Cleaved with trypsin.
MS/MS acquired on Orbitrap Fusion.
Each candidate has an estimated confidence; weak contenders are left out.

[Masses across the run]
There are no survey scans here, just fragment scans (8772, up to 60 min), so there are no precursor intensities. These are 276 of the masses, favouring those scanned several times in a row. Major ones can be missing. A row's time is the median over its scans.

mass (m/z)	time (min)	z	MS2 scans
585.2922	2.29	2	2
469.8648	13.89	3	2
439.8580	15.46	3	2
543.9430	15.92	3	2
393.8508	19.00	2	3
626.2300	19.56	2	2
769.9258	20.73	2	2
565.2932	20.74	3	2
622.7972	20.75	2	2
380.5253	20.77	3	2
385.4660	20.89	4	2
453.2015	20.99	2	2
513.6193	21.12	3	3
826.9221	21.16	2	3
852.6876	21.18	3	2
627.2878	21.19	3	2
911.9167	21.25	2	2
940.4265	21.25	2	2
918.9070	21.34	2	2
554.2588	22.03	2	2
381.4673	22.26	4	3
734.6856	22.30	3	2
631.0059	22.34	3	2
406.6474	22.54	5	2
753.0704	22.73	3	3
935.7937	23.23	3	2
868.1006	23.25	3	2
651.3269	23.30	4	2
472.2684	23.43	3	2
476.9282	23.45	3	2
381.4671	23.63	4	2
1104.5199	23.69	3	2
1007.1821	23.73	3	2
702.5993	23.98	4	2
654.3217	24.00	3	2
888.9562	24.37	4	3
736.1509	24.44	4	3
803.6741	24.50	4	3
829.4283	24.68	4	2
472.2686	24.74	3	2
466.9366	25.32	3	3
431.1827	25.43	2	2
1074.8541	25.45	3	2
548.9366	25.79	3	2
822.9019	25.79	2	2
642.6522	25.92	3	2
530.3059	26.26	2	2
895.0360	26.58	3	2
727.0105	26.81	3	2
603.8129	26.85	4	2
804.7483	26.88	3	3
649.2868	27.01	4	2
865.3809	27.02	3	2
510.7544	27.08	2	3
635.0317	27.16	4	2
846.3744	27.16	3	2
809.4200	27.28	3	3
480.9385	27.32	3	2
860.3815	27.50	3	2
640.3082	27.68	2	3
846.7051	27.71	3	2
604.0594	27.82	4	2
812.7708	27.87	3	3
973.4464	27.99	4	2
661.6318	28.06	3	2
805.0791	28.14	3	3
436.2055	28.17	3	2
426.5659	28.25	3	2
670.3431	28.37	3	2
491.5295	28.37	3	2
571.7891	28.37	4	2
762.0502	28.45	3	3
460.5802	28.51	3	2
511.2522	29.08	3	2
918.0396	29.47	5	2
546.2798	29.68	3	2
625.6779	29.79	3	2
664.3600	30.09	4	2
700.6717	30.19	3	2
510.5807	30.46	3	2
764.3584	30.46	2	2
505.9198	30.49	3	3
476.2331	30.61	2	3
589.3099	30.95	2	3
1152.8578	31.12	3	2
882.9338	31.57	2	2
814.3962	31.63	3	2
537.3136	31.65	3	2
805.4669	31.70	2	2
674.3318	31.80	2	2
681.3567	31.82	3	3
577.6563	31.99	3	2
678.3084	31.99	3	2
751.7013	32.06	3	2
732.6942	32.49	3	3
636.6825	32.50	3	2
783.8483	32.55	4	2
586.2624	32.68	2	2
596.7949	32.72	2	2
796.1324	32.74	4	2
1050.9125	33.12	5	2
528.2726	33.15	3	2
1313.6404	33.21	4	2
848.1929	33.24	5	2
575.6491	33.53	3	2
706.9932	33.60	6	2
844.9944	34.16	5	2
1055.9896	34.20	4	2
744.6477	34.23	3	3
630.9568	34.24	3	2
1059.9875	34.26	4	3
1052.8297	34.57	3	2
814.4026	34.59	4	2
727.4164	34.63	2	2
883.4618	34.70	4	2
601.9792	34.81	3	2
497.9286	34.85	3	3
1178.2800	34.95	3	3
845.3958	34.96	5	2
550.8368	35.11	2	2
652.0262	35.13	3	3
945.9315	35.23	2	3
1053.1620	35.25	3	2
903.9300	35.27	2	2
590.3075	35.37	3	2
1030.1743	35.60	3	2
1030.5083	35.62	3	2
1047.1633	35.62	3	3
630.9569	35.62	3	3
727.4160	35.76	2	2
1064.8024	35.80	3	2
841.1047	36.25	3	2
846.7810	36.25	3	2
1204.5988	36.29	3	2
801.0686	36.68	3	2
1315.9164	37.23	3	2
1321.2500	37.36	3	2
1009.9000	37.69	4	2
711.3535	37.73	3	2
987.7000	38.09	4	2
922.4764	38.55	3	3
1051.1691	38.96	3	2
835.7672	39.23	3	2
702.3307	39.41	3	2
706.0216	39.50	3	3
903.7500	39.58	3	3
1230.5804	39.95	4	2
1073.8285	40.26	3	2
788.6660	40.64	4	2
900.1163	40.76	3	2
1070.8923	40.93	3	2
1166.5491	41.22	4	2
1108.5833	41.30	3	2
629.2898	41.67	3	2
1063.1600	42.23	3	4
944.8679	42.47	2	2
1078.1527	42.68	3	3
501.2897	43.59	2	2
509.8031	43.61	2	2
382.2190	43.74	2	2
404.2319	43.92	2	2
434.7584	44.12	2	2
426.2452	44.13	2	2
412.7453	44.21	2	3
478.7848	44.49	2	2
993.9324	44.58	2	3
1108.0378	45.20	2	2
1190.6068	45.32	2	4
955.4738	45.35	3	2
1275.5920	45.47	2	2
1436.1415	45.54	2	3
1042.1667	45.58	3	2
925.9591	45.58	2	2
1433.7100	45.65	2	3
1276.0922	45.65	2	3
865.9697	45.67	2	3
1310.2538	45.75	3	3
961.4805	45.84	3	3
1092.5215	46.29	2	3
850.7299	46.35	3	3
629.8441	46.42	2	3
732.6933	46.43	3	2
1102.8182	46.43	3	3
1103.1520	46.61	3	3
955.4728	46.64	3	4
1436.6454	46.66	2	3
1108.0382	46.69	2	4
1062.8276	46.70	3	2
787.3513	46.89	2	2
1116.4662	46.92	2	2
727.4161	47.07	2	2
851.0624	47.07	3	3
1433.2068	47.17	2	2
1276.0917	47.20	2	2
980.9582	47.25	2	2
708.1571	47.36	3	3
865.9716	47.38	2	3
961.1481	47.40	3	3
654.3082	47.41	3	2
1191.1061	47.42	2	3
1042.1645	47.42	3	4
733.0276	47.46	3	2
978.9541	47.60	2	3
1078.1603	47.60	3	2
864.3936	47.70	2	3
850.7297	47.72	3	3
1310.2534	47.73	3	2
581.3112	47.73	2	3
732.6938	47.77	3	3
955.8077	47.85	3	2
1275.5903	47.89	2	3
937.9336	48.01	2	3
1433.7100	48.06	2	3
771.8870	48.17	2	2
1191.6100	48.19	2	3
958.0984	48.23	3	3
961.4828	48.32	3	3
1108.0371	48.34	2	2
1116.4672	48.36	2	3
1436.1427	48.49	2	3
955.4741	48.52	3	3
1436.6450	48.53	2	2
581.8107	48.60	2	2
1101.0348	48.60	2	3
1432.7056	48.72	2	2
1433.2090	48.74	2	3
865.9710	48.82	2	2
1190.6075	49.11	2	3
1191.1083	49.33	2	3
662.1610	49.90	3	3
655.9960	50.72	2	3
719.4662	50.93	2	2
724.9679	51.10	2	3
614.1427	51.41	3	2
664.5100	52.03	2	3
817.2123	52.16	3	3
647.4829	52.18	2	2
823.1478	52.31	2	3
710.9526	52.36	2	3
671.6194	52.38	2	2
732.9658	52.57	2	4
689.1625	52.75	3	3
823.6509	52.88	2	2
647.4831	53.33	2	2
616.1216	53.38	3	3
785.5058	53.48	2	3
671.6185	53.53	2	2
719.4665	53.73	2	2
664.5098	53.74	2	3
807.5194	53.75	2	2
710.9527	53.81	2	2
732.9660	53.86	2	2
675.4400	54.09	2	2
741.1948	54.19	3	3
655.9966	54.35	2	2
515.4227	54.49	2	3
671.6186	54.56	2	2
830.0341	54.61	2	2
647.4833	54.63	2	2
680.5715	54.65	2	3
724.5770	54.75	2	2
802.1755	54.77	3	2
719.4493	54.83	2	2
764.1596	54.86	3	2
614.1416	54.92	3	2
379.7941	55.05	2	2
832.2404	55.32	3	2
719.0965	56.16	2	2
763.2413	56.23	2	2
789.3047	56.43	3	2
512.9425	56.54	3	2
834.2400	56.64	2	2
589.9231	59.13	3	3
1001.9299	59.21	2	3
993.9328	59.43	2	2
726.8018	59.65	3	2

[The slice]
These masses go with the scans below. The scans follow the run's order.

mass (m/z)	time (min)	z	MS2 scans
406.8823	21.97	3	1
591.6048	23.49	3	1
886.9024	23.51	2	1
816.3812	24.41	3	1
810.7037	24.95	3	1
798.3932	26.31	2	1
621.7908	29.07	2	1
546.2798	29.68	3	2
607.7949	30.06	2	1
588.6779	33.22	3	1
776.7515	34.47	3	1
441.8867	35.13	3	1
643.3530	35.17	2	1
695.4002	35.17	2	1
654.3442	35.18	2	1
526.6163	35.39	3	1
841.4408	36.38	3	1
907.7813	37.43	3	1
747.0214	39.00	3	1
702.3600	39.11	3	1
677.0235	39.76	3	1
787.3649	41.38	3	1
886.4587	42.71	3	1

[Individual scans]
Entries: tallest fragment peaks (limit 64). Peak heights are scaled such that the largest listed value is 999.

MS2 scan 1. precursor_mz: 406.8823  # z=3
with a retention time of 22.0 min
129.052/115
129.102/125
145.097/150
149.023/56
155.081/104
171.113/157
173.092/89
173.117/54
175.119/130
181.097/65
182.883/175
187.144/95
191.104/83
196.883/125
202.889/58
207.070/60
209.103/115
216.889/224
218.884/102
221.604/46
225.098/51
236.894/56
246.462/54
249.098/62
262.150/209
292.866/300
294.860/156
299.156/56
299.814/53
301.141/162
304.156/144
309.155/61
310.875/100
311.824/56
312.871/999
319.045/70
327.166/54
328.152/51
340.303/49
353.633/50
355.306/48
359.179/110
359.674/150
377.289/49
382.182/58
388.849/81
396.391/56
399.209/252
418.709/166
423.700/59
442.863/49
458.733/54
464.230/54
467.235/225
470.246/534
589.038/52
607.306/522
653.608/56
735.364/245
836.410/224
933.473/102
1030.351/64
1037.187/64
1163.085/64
Peaks accounted for: {"a_2": 145.10, "b_2-H2O": 155.08, "b_2": 173.09, "y_1": 175.12, "y_3-H2O 2+": 191.10, "internal HA": 209.10, "internal HS": 225.10, "y_2": 262.15, "y_5 2+": 304.16, "internal PTQ-H2O": 309.16, "y_8 3+": 311.82, "internal PTQ": 327.17, "y_6-H2O 2+": 359.18, "y_6-NH3 2+": 359.67, "y_3-NH3": 382.18, "y_3": 399.21, "y_7 2+": 418.71, "y_8 2+": 467.24, "y_4": 470.25, "y_5": 607.31, "y_6": 735.36, "y_7": 836.41}
Candidate peptides:
* ATIPTQHAHSR: almost certain, 99%

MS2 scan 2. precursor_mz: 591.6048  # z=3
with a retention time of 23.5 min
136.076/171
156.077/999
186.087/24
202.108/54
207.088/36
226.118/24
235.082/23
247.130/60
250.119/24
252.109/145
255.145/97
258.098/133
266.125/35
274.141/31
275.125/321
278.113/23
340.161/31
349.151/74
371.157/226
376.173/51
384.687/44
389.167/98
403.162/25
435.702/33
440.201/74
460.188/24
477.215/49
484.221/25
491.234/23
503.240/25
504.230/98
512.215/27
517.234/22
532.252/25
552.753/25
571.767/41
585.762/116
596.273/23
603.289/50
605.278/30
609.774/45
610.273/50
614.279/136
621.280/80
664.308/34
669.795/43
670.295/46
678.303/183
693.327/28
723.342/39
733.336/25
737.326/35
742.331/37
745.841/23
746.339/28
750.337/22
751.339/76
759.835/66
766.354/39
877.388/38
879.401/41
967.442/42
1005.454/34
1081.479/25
Peaks accounted for: {"Y immonium": 136.08, "y_1": 156.08, "internal AN": 186.09, "internal PQ": 226.12, "a_2": 247.13, "internal NY-CO": 250.12, "internal HN": 252.11, "y_2": 255.15, "internal QH": 266.13, "b_2": 275.13, "internal NY": 278.11, "internal NPQ": 340.16, "internal YAN": 349.15, "b_3-H2O": 371.16, "b_6 2+": 376.17, "b_3": 389.17, "b_7 2+": 440.20, "internal PQHQ": 491.23, "b_8 2+": 504.23, "internal YANY": 512.22, "y_4": 532.25, "b_9 2+": 585.76, "b_5-H2O": 596.27, "y_5": 603.29, "b_5": 614.28, "b_10 2+": 621.28, "b_11-NH3 2+": 669.80, "b_11-NH3 2+ isotope": 670.30, "b_11 2+": 678.30, "a_6": 723.34, "b_6": 751.34, "b_12 2+": 759.84, "y_6": 766.35, "y_7-NH3": 877.39, "b_7": 879.40}
Candidate peptides:
* HHNPQHQQYANYVH: almost certain, 99%

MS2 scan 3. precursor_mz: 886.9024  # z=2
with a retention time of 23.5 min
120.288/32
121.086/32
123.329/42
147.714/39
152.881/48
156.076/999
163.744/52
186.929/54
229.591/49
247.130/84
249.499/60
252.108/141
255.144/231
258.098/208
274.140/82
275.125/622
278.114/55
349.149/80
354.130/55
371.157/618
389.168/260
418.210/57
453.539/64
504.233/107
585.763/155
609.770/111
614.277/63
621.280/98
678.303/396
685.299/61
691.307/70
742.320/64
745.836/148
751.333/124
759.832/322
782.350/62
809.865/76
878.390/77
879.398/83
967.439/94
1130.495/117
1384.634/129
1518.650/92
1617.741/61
Same neutral mass as scan 2, in a different charge state and at about the same time. The peaks in common include scan 2's b_7, b_8 2+, b_9 2+, b_10 2+, b_11 2+, b_12 2+, y_1 and y_2.
Peaks accounted for: {"y_1": 156.08, "a_2": 247.13, "internal HN": 252.11, "y_2": 255.14, "b_2": 275.13, "internal NY": 278.11, "internal YAN": 349.15, "b_3-H2O": 371.16, "b_3": 389.17, "y_3": 418.21, "b_8 2+": 504.23, "b_9 2+": 585.76, "b_5": 614.28, "b_10 2+": 621.28, "b_11 2+": 678.30, "b_6": 751.33, "b_12 2+": 759.83, "y_13-NH3 2+": 809.87, "prec-NH3 2+": 878.39, "b_7": 879.40, "y_11": 1384.63, "b_12": 1518.65, "b_13": 1617.74}
Candidate peptides:
* HHNPQHQQYANYVH: almost certain, 99%

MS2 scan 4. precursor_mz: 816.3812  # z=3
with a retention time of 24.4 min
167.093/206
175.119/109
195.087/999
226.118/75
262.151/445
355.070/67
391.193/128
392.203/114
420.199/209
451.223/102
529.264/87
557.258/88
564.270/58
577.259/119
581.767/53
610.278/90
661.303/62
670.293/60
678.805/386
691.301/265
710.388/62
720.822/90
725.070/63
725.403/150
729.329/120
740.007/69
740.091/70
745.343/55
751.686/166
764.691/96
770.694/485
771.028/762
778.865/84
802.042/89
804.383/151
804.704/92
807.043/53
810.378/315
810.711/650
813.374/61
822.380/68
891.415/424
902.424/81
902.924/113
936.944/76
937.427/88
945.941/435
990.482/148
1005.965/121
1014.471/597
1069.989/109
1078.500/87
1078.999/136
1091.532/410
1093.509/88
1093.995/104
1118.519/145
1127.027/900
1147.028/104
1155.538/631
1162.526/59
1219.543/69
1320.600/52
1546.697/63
Peaks accounted for: {"a_2": 167.09, "y_1": 175.12, "b_2": 195.09, "internal PQ": 226.12, "y_2": 262.15, "y_3": 391.19, "a_4": 392.20, "b_4": 420.20, "b_8 2+": 451.22, "a_5": 529.26, "b_5": 557.26, "b_10 2+": 564.27, "y_5": 577.26, "b_12-NH3 2+": 670.29, "b_12 2+": 678.81, "y_6": 691.30, "b_13-NH3 2+": 720.82, "b_13 2+": 729.33, "b_7": 745.34, "y_20 3+": 751.69, "y_21 3+": 770.69, "y_21 3+ isotope": 771.03, "b_14 2+": 778.87, "y_7": 804.38, "prec-H2O 3+": 810.38, "prec-NH3 3+": 810.71, "b_15-H2O 2+": 813.37, "b_15 2+": 822.38, "y_8": 891.42, "y_16 2+": 902.42, "y_16 2+ isotope": 902.92, "y_17-H2O 2+": 936.94, "y_17-NH3 2+": 937.43, "y_17 2+": 945.94, "y_9": 990.48, "y_18-NH3 2+": 1005.97, "y_18 2+": 1014.47, "y_19-NH3 2+": 1069.99, "y_19 2+": 1078.50, "y_19 2+ isotope": 1079.00, "y_10": 1091.53, "y_20-NH3 2+": 1118.52, "y_20 2+": 1127.03, "y_21-NH3 2+": 1147.03, "y_21 2+": 1155.54, "y_12": 1320.60, "y_14": 1546.70}
Candidate peptides:
* HGPQHSTRPENDTVSLNGEESR: almost certain, 99%

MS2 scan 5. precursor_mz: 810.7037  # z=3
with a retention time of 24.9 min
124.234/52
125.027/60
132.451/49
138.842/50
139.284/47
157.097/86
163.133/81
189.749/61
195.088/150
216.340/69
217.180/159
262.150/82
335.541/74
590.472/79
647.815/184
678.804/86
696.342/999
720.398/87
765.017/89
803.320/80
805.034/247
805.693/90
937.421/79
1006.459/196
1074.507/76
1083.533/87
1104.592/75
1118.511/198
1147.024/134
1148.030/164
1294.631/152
Peaks accounted for: {"b_2": 195.09, "y_2": 262.15, "b_12 2+": 678.80, "y_21 3+": 765.02, "prec-NH3 3+": 805.03, "y_17 2+": 937.42, "y_10": 1074.51, "y_20 2+": 1118.51, "y_21 2+": 1147.02}
Candidate peptides:
* HGPQHSTRPENDTVSLN(-nh3)GEESR: less likely, 35%

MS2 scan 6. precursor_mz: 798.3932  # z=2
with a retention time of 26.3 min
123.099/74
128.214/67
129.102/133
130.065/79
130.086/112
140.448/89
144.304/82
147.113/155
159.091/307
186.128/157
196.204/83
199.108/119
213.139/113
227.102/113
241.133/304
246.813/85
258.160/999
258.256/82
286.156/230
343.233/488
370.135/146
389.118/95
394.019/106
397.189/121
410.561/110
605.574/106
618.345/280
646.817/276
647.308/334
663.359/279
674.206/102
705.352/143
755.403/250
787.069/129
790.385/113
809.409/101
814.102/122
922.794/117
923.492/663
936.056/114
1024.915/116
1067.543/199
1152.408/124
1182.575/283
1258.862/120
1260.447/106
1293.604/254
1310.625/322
Peaks accounted for: {"y_1-H2O": 129.10, "y_1-NH3": 130.09, "y_1": 147.11, "W immonium": 159.09, "internal TP": 199.11, "a_2": 258.16, "b_2": 286.16, "y_3": 343.23, "b_3-NH3": 397.19, "y_6": 618.35, "y_13-H2O 2+": 646.82, "y_13-NH3 2+": 647.31, "y_14 2+": 705.35, "y_7": 755.40, "y_8-NH3": 809.41, "y_9": 923.49, "y_11": 1067.54, "y_12": 1182.58, "y_13-NH3": 1293.60, "y_13": 1310.63}
Candidate peptides:
* WVQDGSPAHSSTPVK: almost certain, 99%

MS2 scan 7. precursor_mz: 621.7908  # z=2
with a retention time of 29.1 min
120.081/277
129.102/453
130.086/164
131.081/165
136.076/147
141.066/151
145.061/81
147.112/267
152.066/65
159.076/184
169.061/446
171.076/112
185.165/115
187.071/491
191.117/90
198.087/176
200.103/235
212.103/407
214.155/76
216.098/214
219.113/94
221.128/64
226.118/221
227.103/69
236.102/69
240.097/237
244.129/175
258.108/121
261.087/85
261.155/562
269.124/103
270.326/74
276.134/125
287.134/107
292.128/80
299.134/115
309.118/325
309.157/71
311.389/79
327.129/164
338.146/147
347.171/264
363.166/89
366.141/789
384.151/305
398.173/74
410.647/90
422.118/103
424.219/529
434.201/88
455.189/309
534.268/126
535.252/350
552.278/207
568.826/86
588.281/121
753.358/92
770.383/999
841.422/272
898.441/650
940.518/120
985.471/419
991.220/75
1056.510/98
Peaks accounted for: {"F immonium": 120.08, "y_1-H2O": 129.10, "y_1-NH3": 130.09, "Y immonium": 136.08, "internal SG": 145.06, "y_1": 147.11, "a_2": 159.08, "b_2-H2O": 169.06, "b_2": 187.07, "internal AF-CO": 191.12, "internal GAS-H2O": 198.09, "internal AQ": 200.10, "internal GAS": 216.10, "internal AF": 219.11, "b_3-H2O": 240.10, "y_2-NH3": 244.13, "b_3": 258.11, "y_2": 261.16, "internal GAF": 276.13, "internal ASGA": 287.13, "internal QY": 292.13, "b_4-H2O": 327.13, "internal FAQ": 347.17, "internal AQY": 363.17, "b_5-H2O": 384.15, "y_3": 424.22, "b_6-H2O": 455.19, "y_4-H2O": 534.27, "y_4-NH3": 535.25, "y_4": 552.28, "y_6-NH3": 753.36, "y_6": 770.38, "y_7": 841.42, "y_8": 898.44, "y_9": 985.47, "y_10": 1056.51}
Candidate peptides:
* EGASGAFAQYNK: almost certain, 99%

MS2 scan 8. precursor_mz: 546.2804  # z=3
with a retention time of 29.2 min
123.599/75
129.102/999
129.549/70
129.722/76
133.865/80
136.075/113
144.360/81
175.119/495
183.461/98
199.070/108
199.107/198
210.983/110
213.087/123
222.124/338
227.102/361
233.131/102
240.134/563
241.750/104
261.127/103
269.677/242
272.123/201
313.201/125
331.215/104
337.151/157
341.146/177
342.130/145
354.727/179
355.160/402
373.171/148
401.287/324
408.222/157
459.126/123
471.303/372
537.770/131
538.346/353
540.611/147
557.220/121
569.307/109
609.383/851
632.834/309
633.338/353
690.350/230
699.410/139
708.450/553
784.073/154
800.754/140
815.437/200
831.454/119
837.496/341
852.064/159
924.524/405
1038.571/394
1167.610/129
Peaks accounted for: {"y_1": 175.12, "internal DP": 213.09, "b_4-NH3 2+": 227.10, "b_2-H2O": 240.13, "y_4 2+": 269.68, "internal PEN": 341.15, "internal DPE": 342.13, "y_6 2+": 354.73, "b_3-H2O": 355.16, "b_3": 373.17, "y_3": 401.29, "y_4": 538.35, "prec-NH3 3+": 540.61, "internal PENSE": 557.22, "y_5": 609.38, "y_11 2+": 632.83, "y_11 2+ isotope": 633.34, "y_12 2+": 690.35, "y_6": 708.45, "y_7": 837.50, "y_8": 924.52, "y_9": 1038.57, "y_10": 1167.61}
Candidate peptides:
* EKDPENSEVAHLIR: almost certain, 99%

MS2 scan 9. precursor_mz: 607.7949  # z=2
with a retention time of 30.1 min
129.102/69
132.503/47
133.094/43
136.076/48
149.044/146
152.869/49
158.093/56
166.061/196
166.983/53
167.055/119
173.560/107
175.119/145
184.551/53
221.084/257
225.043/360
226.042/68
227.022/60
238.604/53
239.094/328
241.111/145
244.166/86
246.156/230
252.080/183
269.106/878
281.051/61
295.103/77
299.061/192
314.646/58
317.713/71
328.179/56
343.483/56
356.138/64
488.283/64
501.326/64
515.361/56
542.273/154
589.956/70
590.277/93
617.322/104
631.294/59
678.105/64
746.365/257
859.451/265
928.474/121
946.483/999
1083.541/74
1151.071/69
Peaks accounted for: {"y_1-NH3": 158.09, "y_1": 175.12, "a_2": 241.11, "y_2": 246.16, "b_2": 269.11, "b_3": 356.14, "y_4": 488.28, "y_9 2+": 542.27, "y_5": 617.32, "y_6": 746.37, "y_7": 859.45, "y_8-H2O": 928.47, "y_8": 946.48, "y_9": 1083.54}
Candidate peptides:
* MHSLEELEAR: almost certain, 99%

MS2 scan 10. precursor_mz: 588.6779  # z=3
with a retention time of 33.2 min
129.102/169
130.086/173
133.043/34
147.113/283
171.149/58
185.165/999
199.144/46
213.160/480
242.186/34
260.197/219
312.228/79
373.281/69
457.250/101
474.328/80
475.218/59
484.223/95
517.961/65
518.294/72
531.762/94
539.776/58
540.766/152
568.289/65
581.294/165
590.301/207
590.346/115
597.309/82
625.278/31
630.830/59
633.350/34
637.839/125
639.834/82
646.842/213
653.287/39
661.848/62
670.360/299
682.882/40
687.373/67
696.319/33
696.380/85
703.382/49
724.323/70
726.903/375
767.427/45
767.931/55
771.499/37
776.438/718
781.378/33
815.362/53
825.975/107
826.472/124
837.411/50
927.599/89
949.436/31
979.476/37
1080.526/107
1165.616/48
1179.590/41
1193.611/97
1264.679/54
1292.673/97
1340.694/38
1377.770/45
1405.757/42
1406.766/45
Peaks accounted for: {"y_1-H2O": 129.10, "y_1-NH3": 130.09, "C(cam) immonium": 133.04, "y_1": 147.11, "internal VV-CO": 171.15, "a_2": 185.17, "internal VV": 199.14, "b_2": 213.16, "y_2-H2O": 242.19, "y_2": 260.20, "b_3": 312.23, "y_3": 373.28, "y_4": 474.33, "y_13 3+": 517.96, "y_13 3+ isotope": 518.29, "y_10 2+": 590.35, "y_11-NH3 2+": 661.85, "y_11 2+": 670.36, "b_12-H2O 2+": 687.37, "b_12 2+": 696.38, "y_12 2+": 726.90, "y_13-H2O 2+": 767.43, "y_13-NH3 2+": 767.93, "y_7": 771.50, "y_13 2+": 776.44, "y_14 2+": 825.98, "y_14 2+ isotope": 826.47, "y_8": 927.60}
Candidate peptides:
* LVVLC(cam)HDRPTVTLLK: almost certain, 99%

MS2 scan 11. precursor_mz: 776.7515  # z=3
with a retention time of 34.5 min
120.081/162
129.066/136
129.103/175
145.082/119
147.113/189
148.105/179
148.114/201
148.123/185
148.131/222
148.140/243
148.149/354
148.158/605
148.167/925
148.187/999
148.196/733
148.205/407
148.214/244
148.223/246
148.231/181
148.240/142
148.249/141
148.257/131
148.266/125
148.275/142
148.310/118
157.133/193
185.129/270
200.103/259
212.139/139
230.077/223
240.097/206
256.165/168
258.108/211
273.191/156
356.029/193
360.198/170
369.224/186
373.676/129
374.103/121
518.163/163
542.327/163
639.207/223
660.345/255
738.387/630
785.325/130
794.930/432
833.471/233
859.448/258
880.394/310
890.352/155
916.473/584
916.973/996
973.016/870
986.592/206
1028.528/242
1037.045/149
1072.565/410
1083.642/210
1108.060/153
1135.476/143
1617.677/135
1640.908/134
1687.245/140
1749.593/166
Peaks accounted for: {"a_2": 157.13, "b_2": 185.13, "b_3": 256.17, "y_6-NH3 2+": 360.20, "y_3": 369.22, "y_12 2+": 660.35, "y_14 2+": 738.39, "y_15 2+": 794.93, "y_7": 833.47, "y_16 2+": 859.45, "y_17 2+": 916.47, "y_17 2+ isotope": 916.97, "y_18 2+": 973.02, "y_19-NH3 2+": 1028.53, "y_19 2+": 1037.05, "y_20 2+": 1072.57}
Candidate peptides:
* LAAQLNELGVVSGNEPPNRPPR: highly likely, 90%

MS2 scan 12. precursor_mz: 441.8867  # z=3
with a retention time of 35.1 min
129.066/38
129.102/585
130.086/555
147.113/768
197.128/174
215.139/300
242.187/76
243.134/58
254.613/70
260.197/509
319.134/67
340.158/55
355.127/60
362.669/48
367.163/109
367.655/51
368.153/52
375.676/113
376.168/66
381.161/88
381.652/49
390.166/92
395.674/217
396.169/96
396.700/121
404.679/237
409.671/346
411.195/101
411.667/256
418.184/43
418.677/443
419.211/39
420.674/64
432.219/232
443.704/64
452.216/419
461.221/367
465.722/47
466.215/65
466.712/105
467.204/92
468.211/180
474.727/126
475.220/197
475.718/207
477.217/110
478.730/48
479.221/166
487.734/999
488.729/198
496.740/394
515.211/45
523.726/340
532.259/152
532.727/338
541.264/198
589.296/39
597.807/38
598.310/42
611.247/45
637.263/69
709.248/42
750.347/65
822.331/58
Peaks accounted for: {"y_1-H2O": 129.10, "y_1-NH3": 130.09, "y_1": 147.11, "a_2": 215.14, "y_2-H2O": 242.19, "b_2": 243.13, "y_2": 260.20, "y_8-H2O 2+": 475.72, "y_9-H2O 2+": 532.26, "y_9 2+": 541.26, "y_10-NH3 2+": 589.30, "y_10 2+": 597.81, "y_10 2+ isotope": 598.31}
Candidate peptides:
* ELLEQQGIDIK, carrying a calcium ion in place of two protons (+37.947 Da) at an undetermined site: less likely, 35%

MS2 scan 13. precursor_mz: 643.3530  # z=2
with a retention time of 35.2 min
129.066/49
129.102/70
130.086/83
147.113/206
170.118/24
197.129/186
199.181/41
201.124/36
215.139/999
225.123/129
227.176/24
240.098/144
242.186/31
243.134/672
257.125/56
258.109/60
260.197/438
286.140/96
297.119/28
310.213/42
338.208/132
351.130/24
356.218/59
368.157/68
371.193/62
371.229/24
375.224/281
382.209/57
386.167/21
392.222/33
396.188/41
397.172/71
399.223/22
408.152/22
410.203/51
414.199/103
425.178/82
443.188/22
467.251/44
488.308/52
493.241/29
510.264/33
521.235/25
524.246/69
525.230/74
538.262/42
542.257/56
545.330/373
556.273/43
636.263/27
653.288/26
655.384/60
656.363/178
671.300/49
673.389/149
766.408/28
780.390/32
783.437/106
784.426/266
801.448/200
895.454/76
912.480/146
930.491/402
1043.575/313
Peaks accounted for: {"y_1-H2O": 129.10, "y_1-NH3": 130.09, "y_1": 147.11, "internal LL-CO": 199.18, "a_2": 215.14, "b_2-H2O": 225.12, "internal LL": 227.18, "internal EQ-H2O": 240.10, "y_2-H2O": 242.19, "b_2": 243.13, "internal QQ": 257.13, "internal EQ": 258.11, "y_2": 260.20, "internal GID": 286.14, "b_3-H2O": 338.21, "b_3": 356.22, "internal EQQ-H2O": 368.16, "internal LEQ": 371.19, "y_3": 375.22, "internal EQQ": 386.17, "y_7-H2O 2+": 392.22, "internal GIDI": 399.22, "internal QGID": 414.20, "internal EQQG": 443.19, "b_4-H2O": 467.25, "y_4": 488.31, "y_5": 545.33, "y_6-H2O": 655.38, "y_6-NH3": 656.36, "y_6": 673.39, "b_7-H2O": 780.39, "y_7-H2O": 783.44, "y_7-NH3": 784.43, "y_7": 801.45, "y_8-H2O": 912.48, "y_8": 930.49, "y_9": 1043.58}
Candidate peptides:
* ELLEQQGIDIK: almost certain, 99%

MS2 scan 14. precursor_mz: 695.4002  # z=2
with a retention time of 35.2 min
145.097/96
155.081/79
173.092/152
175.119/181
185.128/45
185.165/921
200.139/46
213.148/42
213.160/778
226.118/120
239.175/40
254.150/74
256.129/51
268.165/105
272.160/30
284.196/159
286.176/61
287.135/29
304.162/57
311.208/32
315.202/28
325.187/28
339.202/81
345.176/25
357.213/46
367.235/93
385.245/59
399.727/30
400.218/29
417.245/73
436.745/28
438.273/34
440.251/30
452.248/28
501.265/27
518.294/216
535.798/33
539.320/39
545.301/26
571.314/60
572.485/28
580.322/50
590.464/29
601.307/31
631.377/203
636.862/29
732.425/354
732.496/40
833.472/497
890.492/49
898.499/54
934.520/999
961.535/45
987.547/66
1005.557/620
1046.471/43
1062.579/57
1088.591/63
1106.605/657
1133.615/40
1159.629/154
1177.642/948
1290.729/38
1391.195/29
Peaks accounted for: {"internal AT-CO": 145.10, "internal AT-H2O": 155.08, "internal AT": 173.09, "y_1": 175.12, "internal LA": 185.13, "a_2": 185.17, "b_2": 213.16, "internal LAT-H2O": 268.17, "b_3": 284.20, "internal LAT": 286.18, "y_2-NH3": 287.14, "y_2": 304.16, "internal ATAT": 345.18, "internal LATA": 357.21, "b_4-H2O": 367.24, "b_4": 385.25, "y_3-NH3": 400.22, "y_3": 417.25, "b_5-H2O": 438.27, "y_4-NH3": 501.27, "y_4": 518.29, "b_6-H2O": 539.32, "y_11-H2O 2+": 580.32, "y_5": 631.38, "y_12-H2O 2+": 636.86, "y_6": 732.43, "y_7": 833.47, "y_8": 934.52, "y_9-H2O": 987.55, "y_9": 1005.56, "y_10-H2O": 1088.59, "y_10": 1106.61, "y_11-H2O": 1159.63, "y_11": 1177.64, "y_12": 1290.73}
Candidate peptides:
* VLATATTTLTLER: almost certain, 99%

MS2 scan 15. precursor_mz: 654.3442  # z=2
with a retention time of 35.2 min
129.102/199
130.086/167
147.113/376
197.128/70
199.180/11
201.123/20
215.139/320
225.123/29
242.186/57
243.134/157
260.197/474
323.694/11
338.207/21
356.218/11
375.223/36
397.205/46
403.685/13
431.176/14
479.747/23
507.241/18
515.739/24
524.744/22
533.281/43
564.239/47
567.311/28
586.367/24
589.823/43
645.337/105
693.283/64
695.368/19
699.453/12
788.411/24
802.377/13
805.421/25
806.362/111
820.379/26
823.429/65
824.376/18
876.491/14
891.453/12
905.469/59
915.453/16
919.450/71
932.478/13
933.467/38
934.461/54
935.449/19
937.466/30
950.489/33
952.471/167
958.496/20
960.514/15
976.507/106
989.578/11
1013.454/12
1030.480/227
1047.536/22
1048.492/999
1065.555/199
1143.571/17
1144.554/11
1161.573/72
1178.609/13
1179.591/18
Peaks accounted for: -
Candidate peptides: unknown

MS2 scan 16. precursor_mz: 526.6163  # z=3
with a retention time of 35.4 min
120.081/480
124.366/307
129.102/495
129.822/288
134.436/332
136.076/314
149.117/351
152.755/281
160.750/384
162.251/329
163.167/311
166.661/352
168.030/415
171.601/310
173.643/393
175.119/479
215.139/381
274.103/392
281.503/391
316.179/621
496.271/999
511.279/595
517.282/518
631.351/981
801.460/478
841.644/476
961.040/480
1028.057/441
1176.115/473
Peaks accounted for: -
Candidate peptides: none found

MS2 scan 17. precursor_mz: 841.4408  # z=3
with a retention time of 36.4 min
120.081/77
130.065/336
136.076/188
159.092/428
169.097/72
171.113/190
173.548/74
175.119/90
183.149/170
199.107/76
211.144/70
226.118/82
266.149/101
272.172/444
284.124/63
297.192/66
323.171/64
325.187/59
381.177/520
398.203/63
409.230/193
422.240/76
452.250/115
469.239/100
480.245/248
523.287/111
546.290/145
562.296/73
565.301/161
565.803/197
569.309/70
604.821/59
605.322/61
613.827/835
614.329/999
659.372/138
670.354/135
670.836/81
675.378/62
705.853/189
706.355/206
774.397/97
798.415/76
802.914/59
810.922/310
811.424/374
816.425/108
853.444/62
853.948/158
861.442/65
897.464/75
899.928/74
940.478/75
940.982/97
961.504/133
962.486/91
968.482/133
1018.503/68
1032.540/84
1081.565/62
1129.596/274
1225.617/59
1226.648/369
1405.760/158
Peaks accounted for: -
Candidate peptides: not identified

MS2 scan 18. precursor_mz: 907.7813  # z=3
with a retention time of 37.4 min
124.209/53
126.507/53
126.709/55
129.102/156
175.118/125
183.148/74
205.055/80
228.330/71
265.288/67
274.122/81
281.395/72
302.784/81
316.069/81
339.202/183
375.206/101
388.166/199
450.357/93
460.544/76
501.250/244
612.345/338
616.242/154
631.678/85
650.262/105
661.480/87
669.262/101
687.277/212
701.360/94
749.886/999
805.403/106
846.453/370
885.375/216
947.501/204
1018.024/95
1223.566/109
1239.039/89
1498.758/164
Peaks accounted for: {"y_1": 175.12, "internal PLQ": 339.20, "y_7 2+": 375.21, "y_6": 612.35, "b_7": 616.24, "b_8-H2O": 669.26, "b_8": 687.28, "y_13 2+": 701.36, "y_14 2+": 749.89, "y_15-NH3 2+": 805.40, "y_8": 846.45, "b_10": 885.38, "y_9": 947.50, "y_19 2+": 1018.02, "b_13": 1223.57, "y_14": 1498.76}
Candidate peptides:
* PGMGSGEAPTPLQPPEEVTPHPATPAR: highly likely, 90%

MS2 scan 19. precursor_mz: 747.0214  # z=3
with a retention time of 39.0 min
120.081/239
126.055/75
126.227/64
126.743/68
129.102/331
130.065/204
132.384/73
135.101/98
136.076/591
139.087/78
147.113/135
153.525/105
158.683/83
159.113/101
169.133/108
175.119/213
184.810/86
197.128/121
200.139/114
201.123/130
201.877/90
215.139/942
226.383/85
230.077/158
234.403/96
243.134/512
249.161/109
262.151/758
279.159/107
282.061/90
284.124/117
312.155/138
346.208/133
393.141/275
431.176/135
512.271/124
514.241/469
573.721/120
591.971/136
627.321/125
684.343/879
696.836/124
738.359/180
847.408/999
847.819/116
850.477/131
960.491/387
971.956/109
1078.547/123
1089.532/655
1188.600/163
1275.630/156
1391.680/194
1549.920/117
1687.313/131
Peaks accounted for: {"Y immonium": 136.08, "y_1": 175.12, "a_2": 215.14, "internal DN": 230.08, "b_2": 243.13, "y_2": 262.15, "internal YDN": 393.14, "internal DSVE": 431.18, "y_4": 514.24, "y_5": 627.32, "y_6": 684.34, "y_7": 847.41, "y_8": 960.49, "y_9": 1089.53, "y_10": 1188.60, "y_11": 1275.63}
Candidate peptides:
* LEYDNLTDSVEIYGIHDSR: almost certain, 99%

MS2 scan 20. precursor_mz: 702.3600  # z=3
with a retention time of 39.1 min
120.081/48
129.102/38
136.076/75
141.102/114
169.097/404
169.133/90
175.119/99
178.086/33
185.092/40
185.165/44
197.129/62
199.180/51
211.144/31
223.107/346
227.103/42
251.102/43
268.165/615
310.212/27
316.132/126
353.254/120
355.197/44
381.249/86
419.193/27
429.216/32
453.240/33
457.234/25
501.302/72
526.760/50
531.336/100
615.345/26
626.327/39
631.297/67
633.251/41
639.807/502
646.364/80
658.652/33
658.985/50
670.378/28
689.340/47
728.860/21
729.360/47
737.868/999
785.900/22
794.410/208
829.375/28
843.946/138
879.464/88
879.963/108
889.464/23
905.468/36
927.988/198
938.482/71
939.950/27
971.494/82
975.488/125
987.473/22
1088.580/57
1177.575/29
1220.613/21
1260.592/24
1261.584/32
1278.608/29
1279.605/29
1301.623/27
Peaks accounted for: {"F immonium": 120.08, "Y immonium": 136.08, "internal PA-CO": 141.10, "internal PA": 169.10, "internal PV-CO": 169.13, "y_1": 175.12, "internal PV": 197.13, "internal IP": 211.14, "a_2": 223.11, "internal PE": 227.10, "b_2": 251.10, "internal PAV": 268.17, "internal VIP": 310.21, "internal PAVI": 381.25, "b_4": 419.19, "y_9 2+": 526.76, "y_4": 531.34, "y_11-NH3 2+": 631.30, "internal PESFGD": 633.25, "y_11 2+": 639.81, "y_5": 646.36, "y_12 2+": 689.34, "y_13-H2O 2+": 728.86, "y_13-NH3 2+": 729.36, "y_13 2+": 737.87, "y_14-NH3 2+": 785.90, "y_14 2+": 794.41, "y_15 2+": 843.95, "y_16 2+": 879.46, "y_16 2+ isotope": 879.96, "y_17 2+": 927.99, "y_11-H2O": 1260.59, "y_11-NH3": 1261.58, "y_11": 1278.61, "y_11 isotope": 1279.61}
Candidate peptides:
* SYPAVIPVPESFGDDSLRR: almost certain, 99%

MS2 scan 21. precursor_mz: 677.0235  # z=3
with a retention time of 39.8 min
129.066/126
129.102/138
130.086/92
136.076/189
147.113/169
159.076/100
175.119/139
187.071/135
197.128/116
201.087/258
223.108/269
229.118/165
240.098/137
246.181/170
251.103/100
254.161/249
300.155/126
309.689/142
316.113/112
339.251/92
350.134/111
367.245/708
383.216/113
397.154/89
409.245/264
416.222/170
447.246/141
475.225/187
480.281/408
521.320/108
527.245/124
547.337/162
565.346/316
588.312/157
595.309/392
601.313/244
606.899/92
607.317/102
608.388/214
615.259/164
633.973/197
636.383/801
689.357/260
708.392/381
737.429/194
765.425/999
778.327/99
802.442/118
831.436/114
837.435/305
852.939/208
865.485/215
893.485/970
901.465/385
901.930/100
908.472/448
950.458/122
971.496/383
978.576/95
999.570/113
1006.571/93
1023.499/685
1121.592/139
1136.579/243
Peaks accounted for: {"y_1-H2O": 129.10, "y_1-NH3": 130.09, "Y immonium": 136.08, "y_1": 147.11, "internal DA-CO": 159.08, "b_3-H2O 2+": 175.12, "internal DA": 187.07, "internal PV": 197.13, "internal AE": 201.09, "internal LD": 229.12, "y_2": 246.18, "internal LDA": 300.16, "b_6-H2O 2+": 309.69, "internal DAE": 316.11, "a_3": 339.25, "internal DAY": 350.13, "b_3": 367.25, "b_7 2+": 383.22, "y_3": 409.25, "b_8 2+": 447.25, "y_4": 480.28, "internal PTAEQ": 527.25, "b_5-H2O": 547.34, "b_5": 565.35, "y_5": 595.31, "a_6": 608.39, "b_6": 636.38, "y_6": 708.39, "a_7": 737.43, "b_7": 765.43, "y_7": 837.44, "a_8": 865.49, "b_8": 893.49, "y_8": 908.47, "a_9": 978.58, "b_9": 1006.57, "y_9": 1023.50, "b_10": 1121.59, "y_10": 1136.58}
Candidate peptides:
* R(me)PVPTAEQLDAELDAYVK: highly likely, 85%

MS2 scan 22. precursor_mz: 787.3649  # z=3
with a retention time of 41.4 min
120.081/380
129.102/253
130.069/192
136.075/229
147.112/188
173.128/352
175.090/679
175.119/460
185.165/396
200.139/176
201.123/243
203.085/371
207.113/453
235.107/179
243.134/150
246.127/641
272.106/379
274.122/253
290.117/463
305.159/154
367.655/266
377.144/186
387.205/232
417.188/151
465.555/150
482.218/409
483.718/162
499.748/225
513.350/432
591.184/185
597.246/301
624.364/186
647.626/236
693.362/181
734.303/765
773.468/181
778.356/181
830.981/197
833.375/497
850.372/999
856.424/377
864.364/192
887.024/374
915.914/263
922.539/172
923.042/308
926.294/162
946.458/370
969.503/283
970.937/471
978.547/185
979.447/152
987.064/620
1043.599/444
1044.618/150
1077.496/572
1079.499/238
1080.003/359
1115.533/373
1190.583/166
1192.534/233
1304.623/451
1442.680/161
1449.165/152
Peaks accounted for: {"F immonium": 120.08, "a_2": 175.09, "y_1": 175.12, "b_2": 203.09, "b_3-H2O": 272.11, "b_3": 290.12, "y_5 2+": 367.66, "y_6 2+": 417.19, "y_3": 482.22, "y_4": 597.25, "y_5": 734.30, "y_6": 833.38, "y_7": 946.46, "y_15-NH3 2+": 970.94, "y_15 2+": 979.45, "y_8": 1077.50, "y_17 2+": 1079.50, "y_17 2+ isotope": 1080.00, "y_9": 1190.58, "y_10": 1304.62}
Candidate peptides:
* MASIQDC(cam)LHNLMLVHDFC(cam)R: almost certain, 99%

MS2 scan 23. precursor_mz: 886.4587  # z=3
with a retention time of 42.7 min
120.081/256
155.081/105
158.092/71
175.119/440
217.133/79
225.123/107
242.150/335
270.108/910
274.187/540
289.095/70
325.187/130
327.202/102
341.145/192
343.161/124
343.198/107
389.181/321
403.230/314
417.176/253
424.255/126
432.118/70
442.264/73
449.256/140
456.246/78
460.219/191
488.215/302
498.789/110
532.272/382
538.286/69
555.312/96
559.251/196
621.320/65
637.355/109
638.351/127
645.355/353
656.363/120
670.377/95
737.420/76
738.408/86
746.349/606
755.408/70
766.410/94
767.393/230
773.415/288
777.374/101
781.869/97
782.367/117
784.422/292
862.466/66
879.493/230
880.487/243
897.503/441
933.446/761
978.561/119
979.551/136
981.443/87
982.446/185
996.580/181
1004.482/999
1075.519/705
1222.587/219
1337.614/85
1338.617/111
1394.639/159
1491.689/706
Peaks accounted for: {"F immonium": 120.08, "internal PG": 155.08, "y_1-NH3": 158.09, "y_1": 175.12, "b_2-NH3": 225.12, "b_2": 242.15, "internal PGD": 270.11, "y_2": 274.19, "internal C(cam)Q": 289.10, "b_3-H2O": 325.19, "internal NLV": 327.20, "internal APGD": 341.15, "internal LDN": 343.16, "b_3": 343.20, "y_3": 403.23, "internal PGDF": 417.18, "b_4-H2O": 424.26, "b_4": 442.26, "internal LDNL": 456.25, "internal PGDFA": 488.22, "y_4": 532.27, "internal PGDFAA": 559.25, "y_5": 645.36, "b_6": 670.38, "y_13 2+": 746.35, "y_6-H2O": 755.41, "b_7-H2O": 766.41, "b_7-NH3": 767.39, "y_6": 773.42, "y_14 2+": 781.87, "y_14 2+ isotope": 782.37, "b_7": 784.42, "b_8-H2O": 879.49, "b_8": 897.50, "y_7": 933.45, "b_9-H2O": 978.56, "b_9-NH3": 979.55, "b_9": 996.58, "y_8": 1004.48, "y_9": 1075.52, "y_10": 1222.59, "y_11": 1337.61, "y_11 isotope": 1338.62, "y_12": 1394.64, "y_13": 1491.69}
Candidate peptides:
* LQTVLDNLVVAPGDFAAC(cam)QLEEVR: almost certain, 99%

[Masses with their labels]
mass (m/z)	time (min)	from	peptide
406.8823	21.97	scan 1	ATIPTQHAHSR
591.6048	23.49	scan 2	HHNPQHQQYANYVH
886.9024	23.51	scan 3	HHNPQHQQYANYVH
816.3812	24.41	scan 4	HGPQHSTRPENDTVSLNGEESR
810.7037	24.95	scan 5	HGPQHSTRPENDTVSLN(-nh3)GEESR (only a guess)
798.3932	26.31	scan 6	WVQDGSPAHSSTPVK
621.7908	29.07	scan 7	EGASGAFAQYNK
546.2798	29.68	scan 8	EKDPENSEVAHLIR
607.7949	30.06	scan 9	MHSLEELEAR
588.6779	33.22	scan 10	LVVLC(cam)HDRPTVTLLK
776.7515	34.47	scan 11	LAAQLNELGVVSGNEPPNRPPR
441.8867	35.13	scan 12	ELLEQQGIDIK, carrying a calcium ion in place of two protons (+37.947 Da) at an undetermined site (only a guess)
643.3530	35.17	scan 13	ELLEQQGIDIK
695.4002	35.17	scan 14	VLATATTTLTLER
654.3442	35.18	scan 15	unassigned
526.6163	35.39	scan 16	unassigned
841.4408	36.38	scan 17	unassigned
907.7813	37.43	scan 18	PGMGSGEAPTPLQPPEEVTPHPATPAR
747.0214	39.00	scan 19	LEYDNLTDSVEIYGIHDSR
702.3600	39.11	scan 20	SYPAVIPVPESFGDDSLRR
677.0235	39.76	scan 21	R(me)PVPTAEQLDAELDAYVK
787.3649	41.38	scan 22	MASIQDC(cam)LHNLMLVHDFC(cam)R
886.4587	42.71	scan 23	LQTVLDNLVVAPGDFAAC(cam)QLEEVR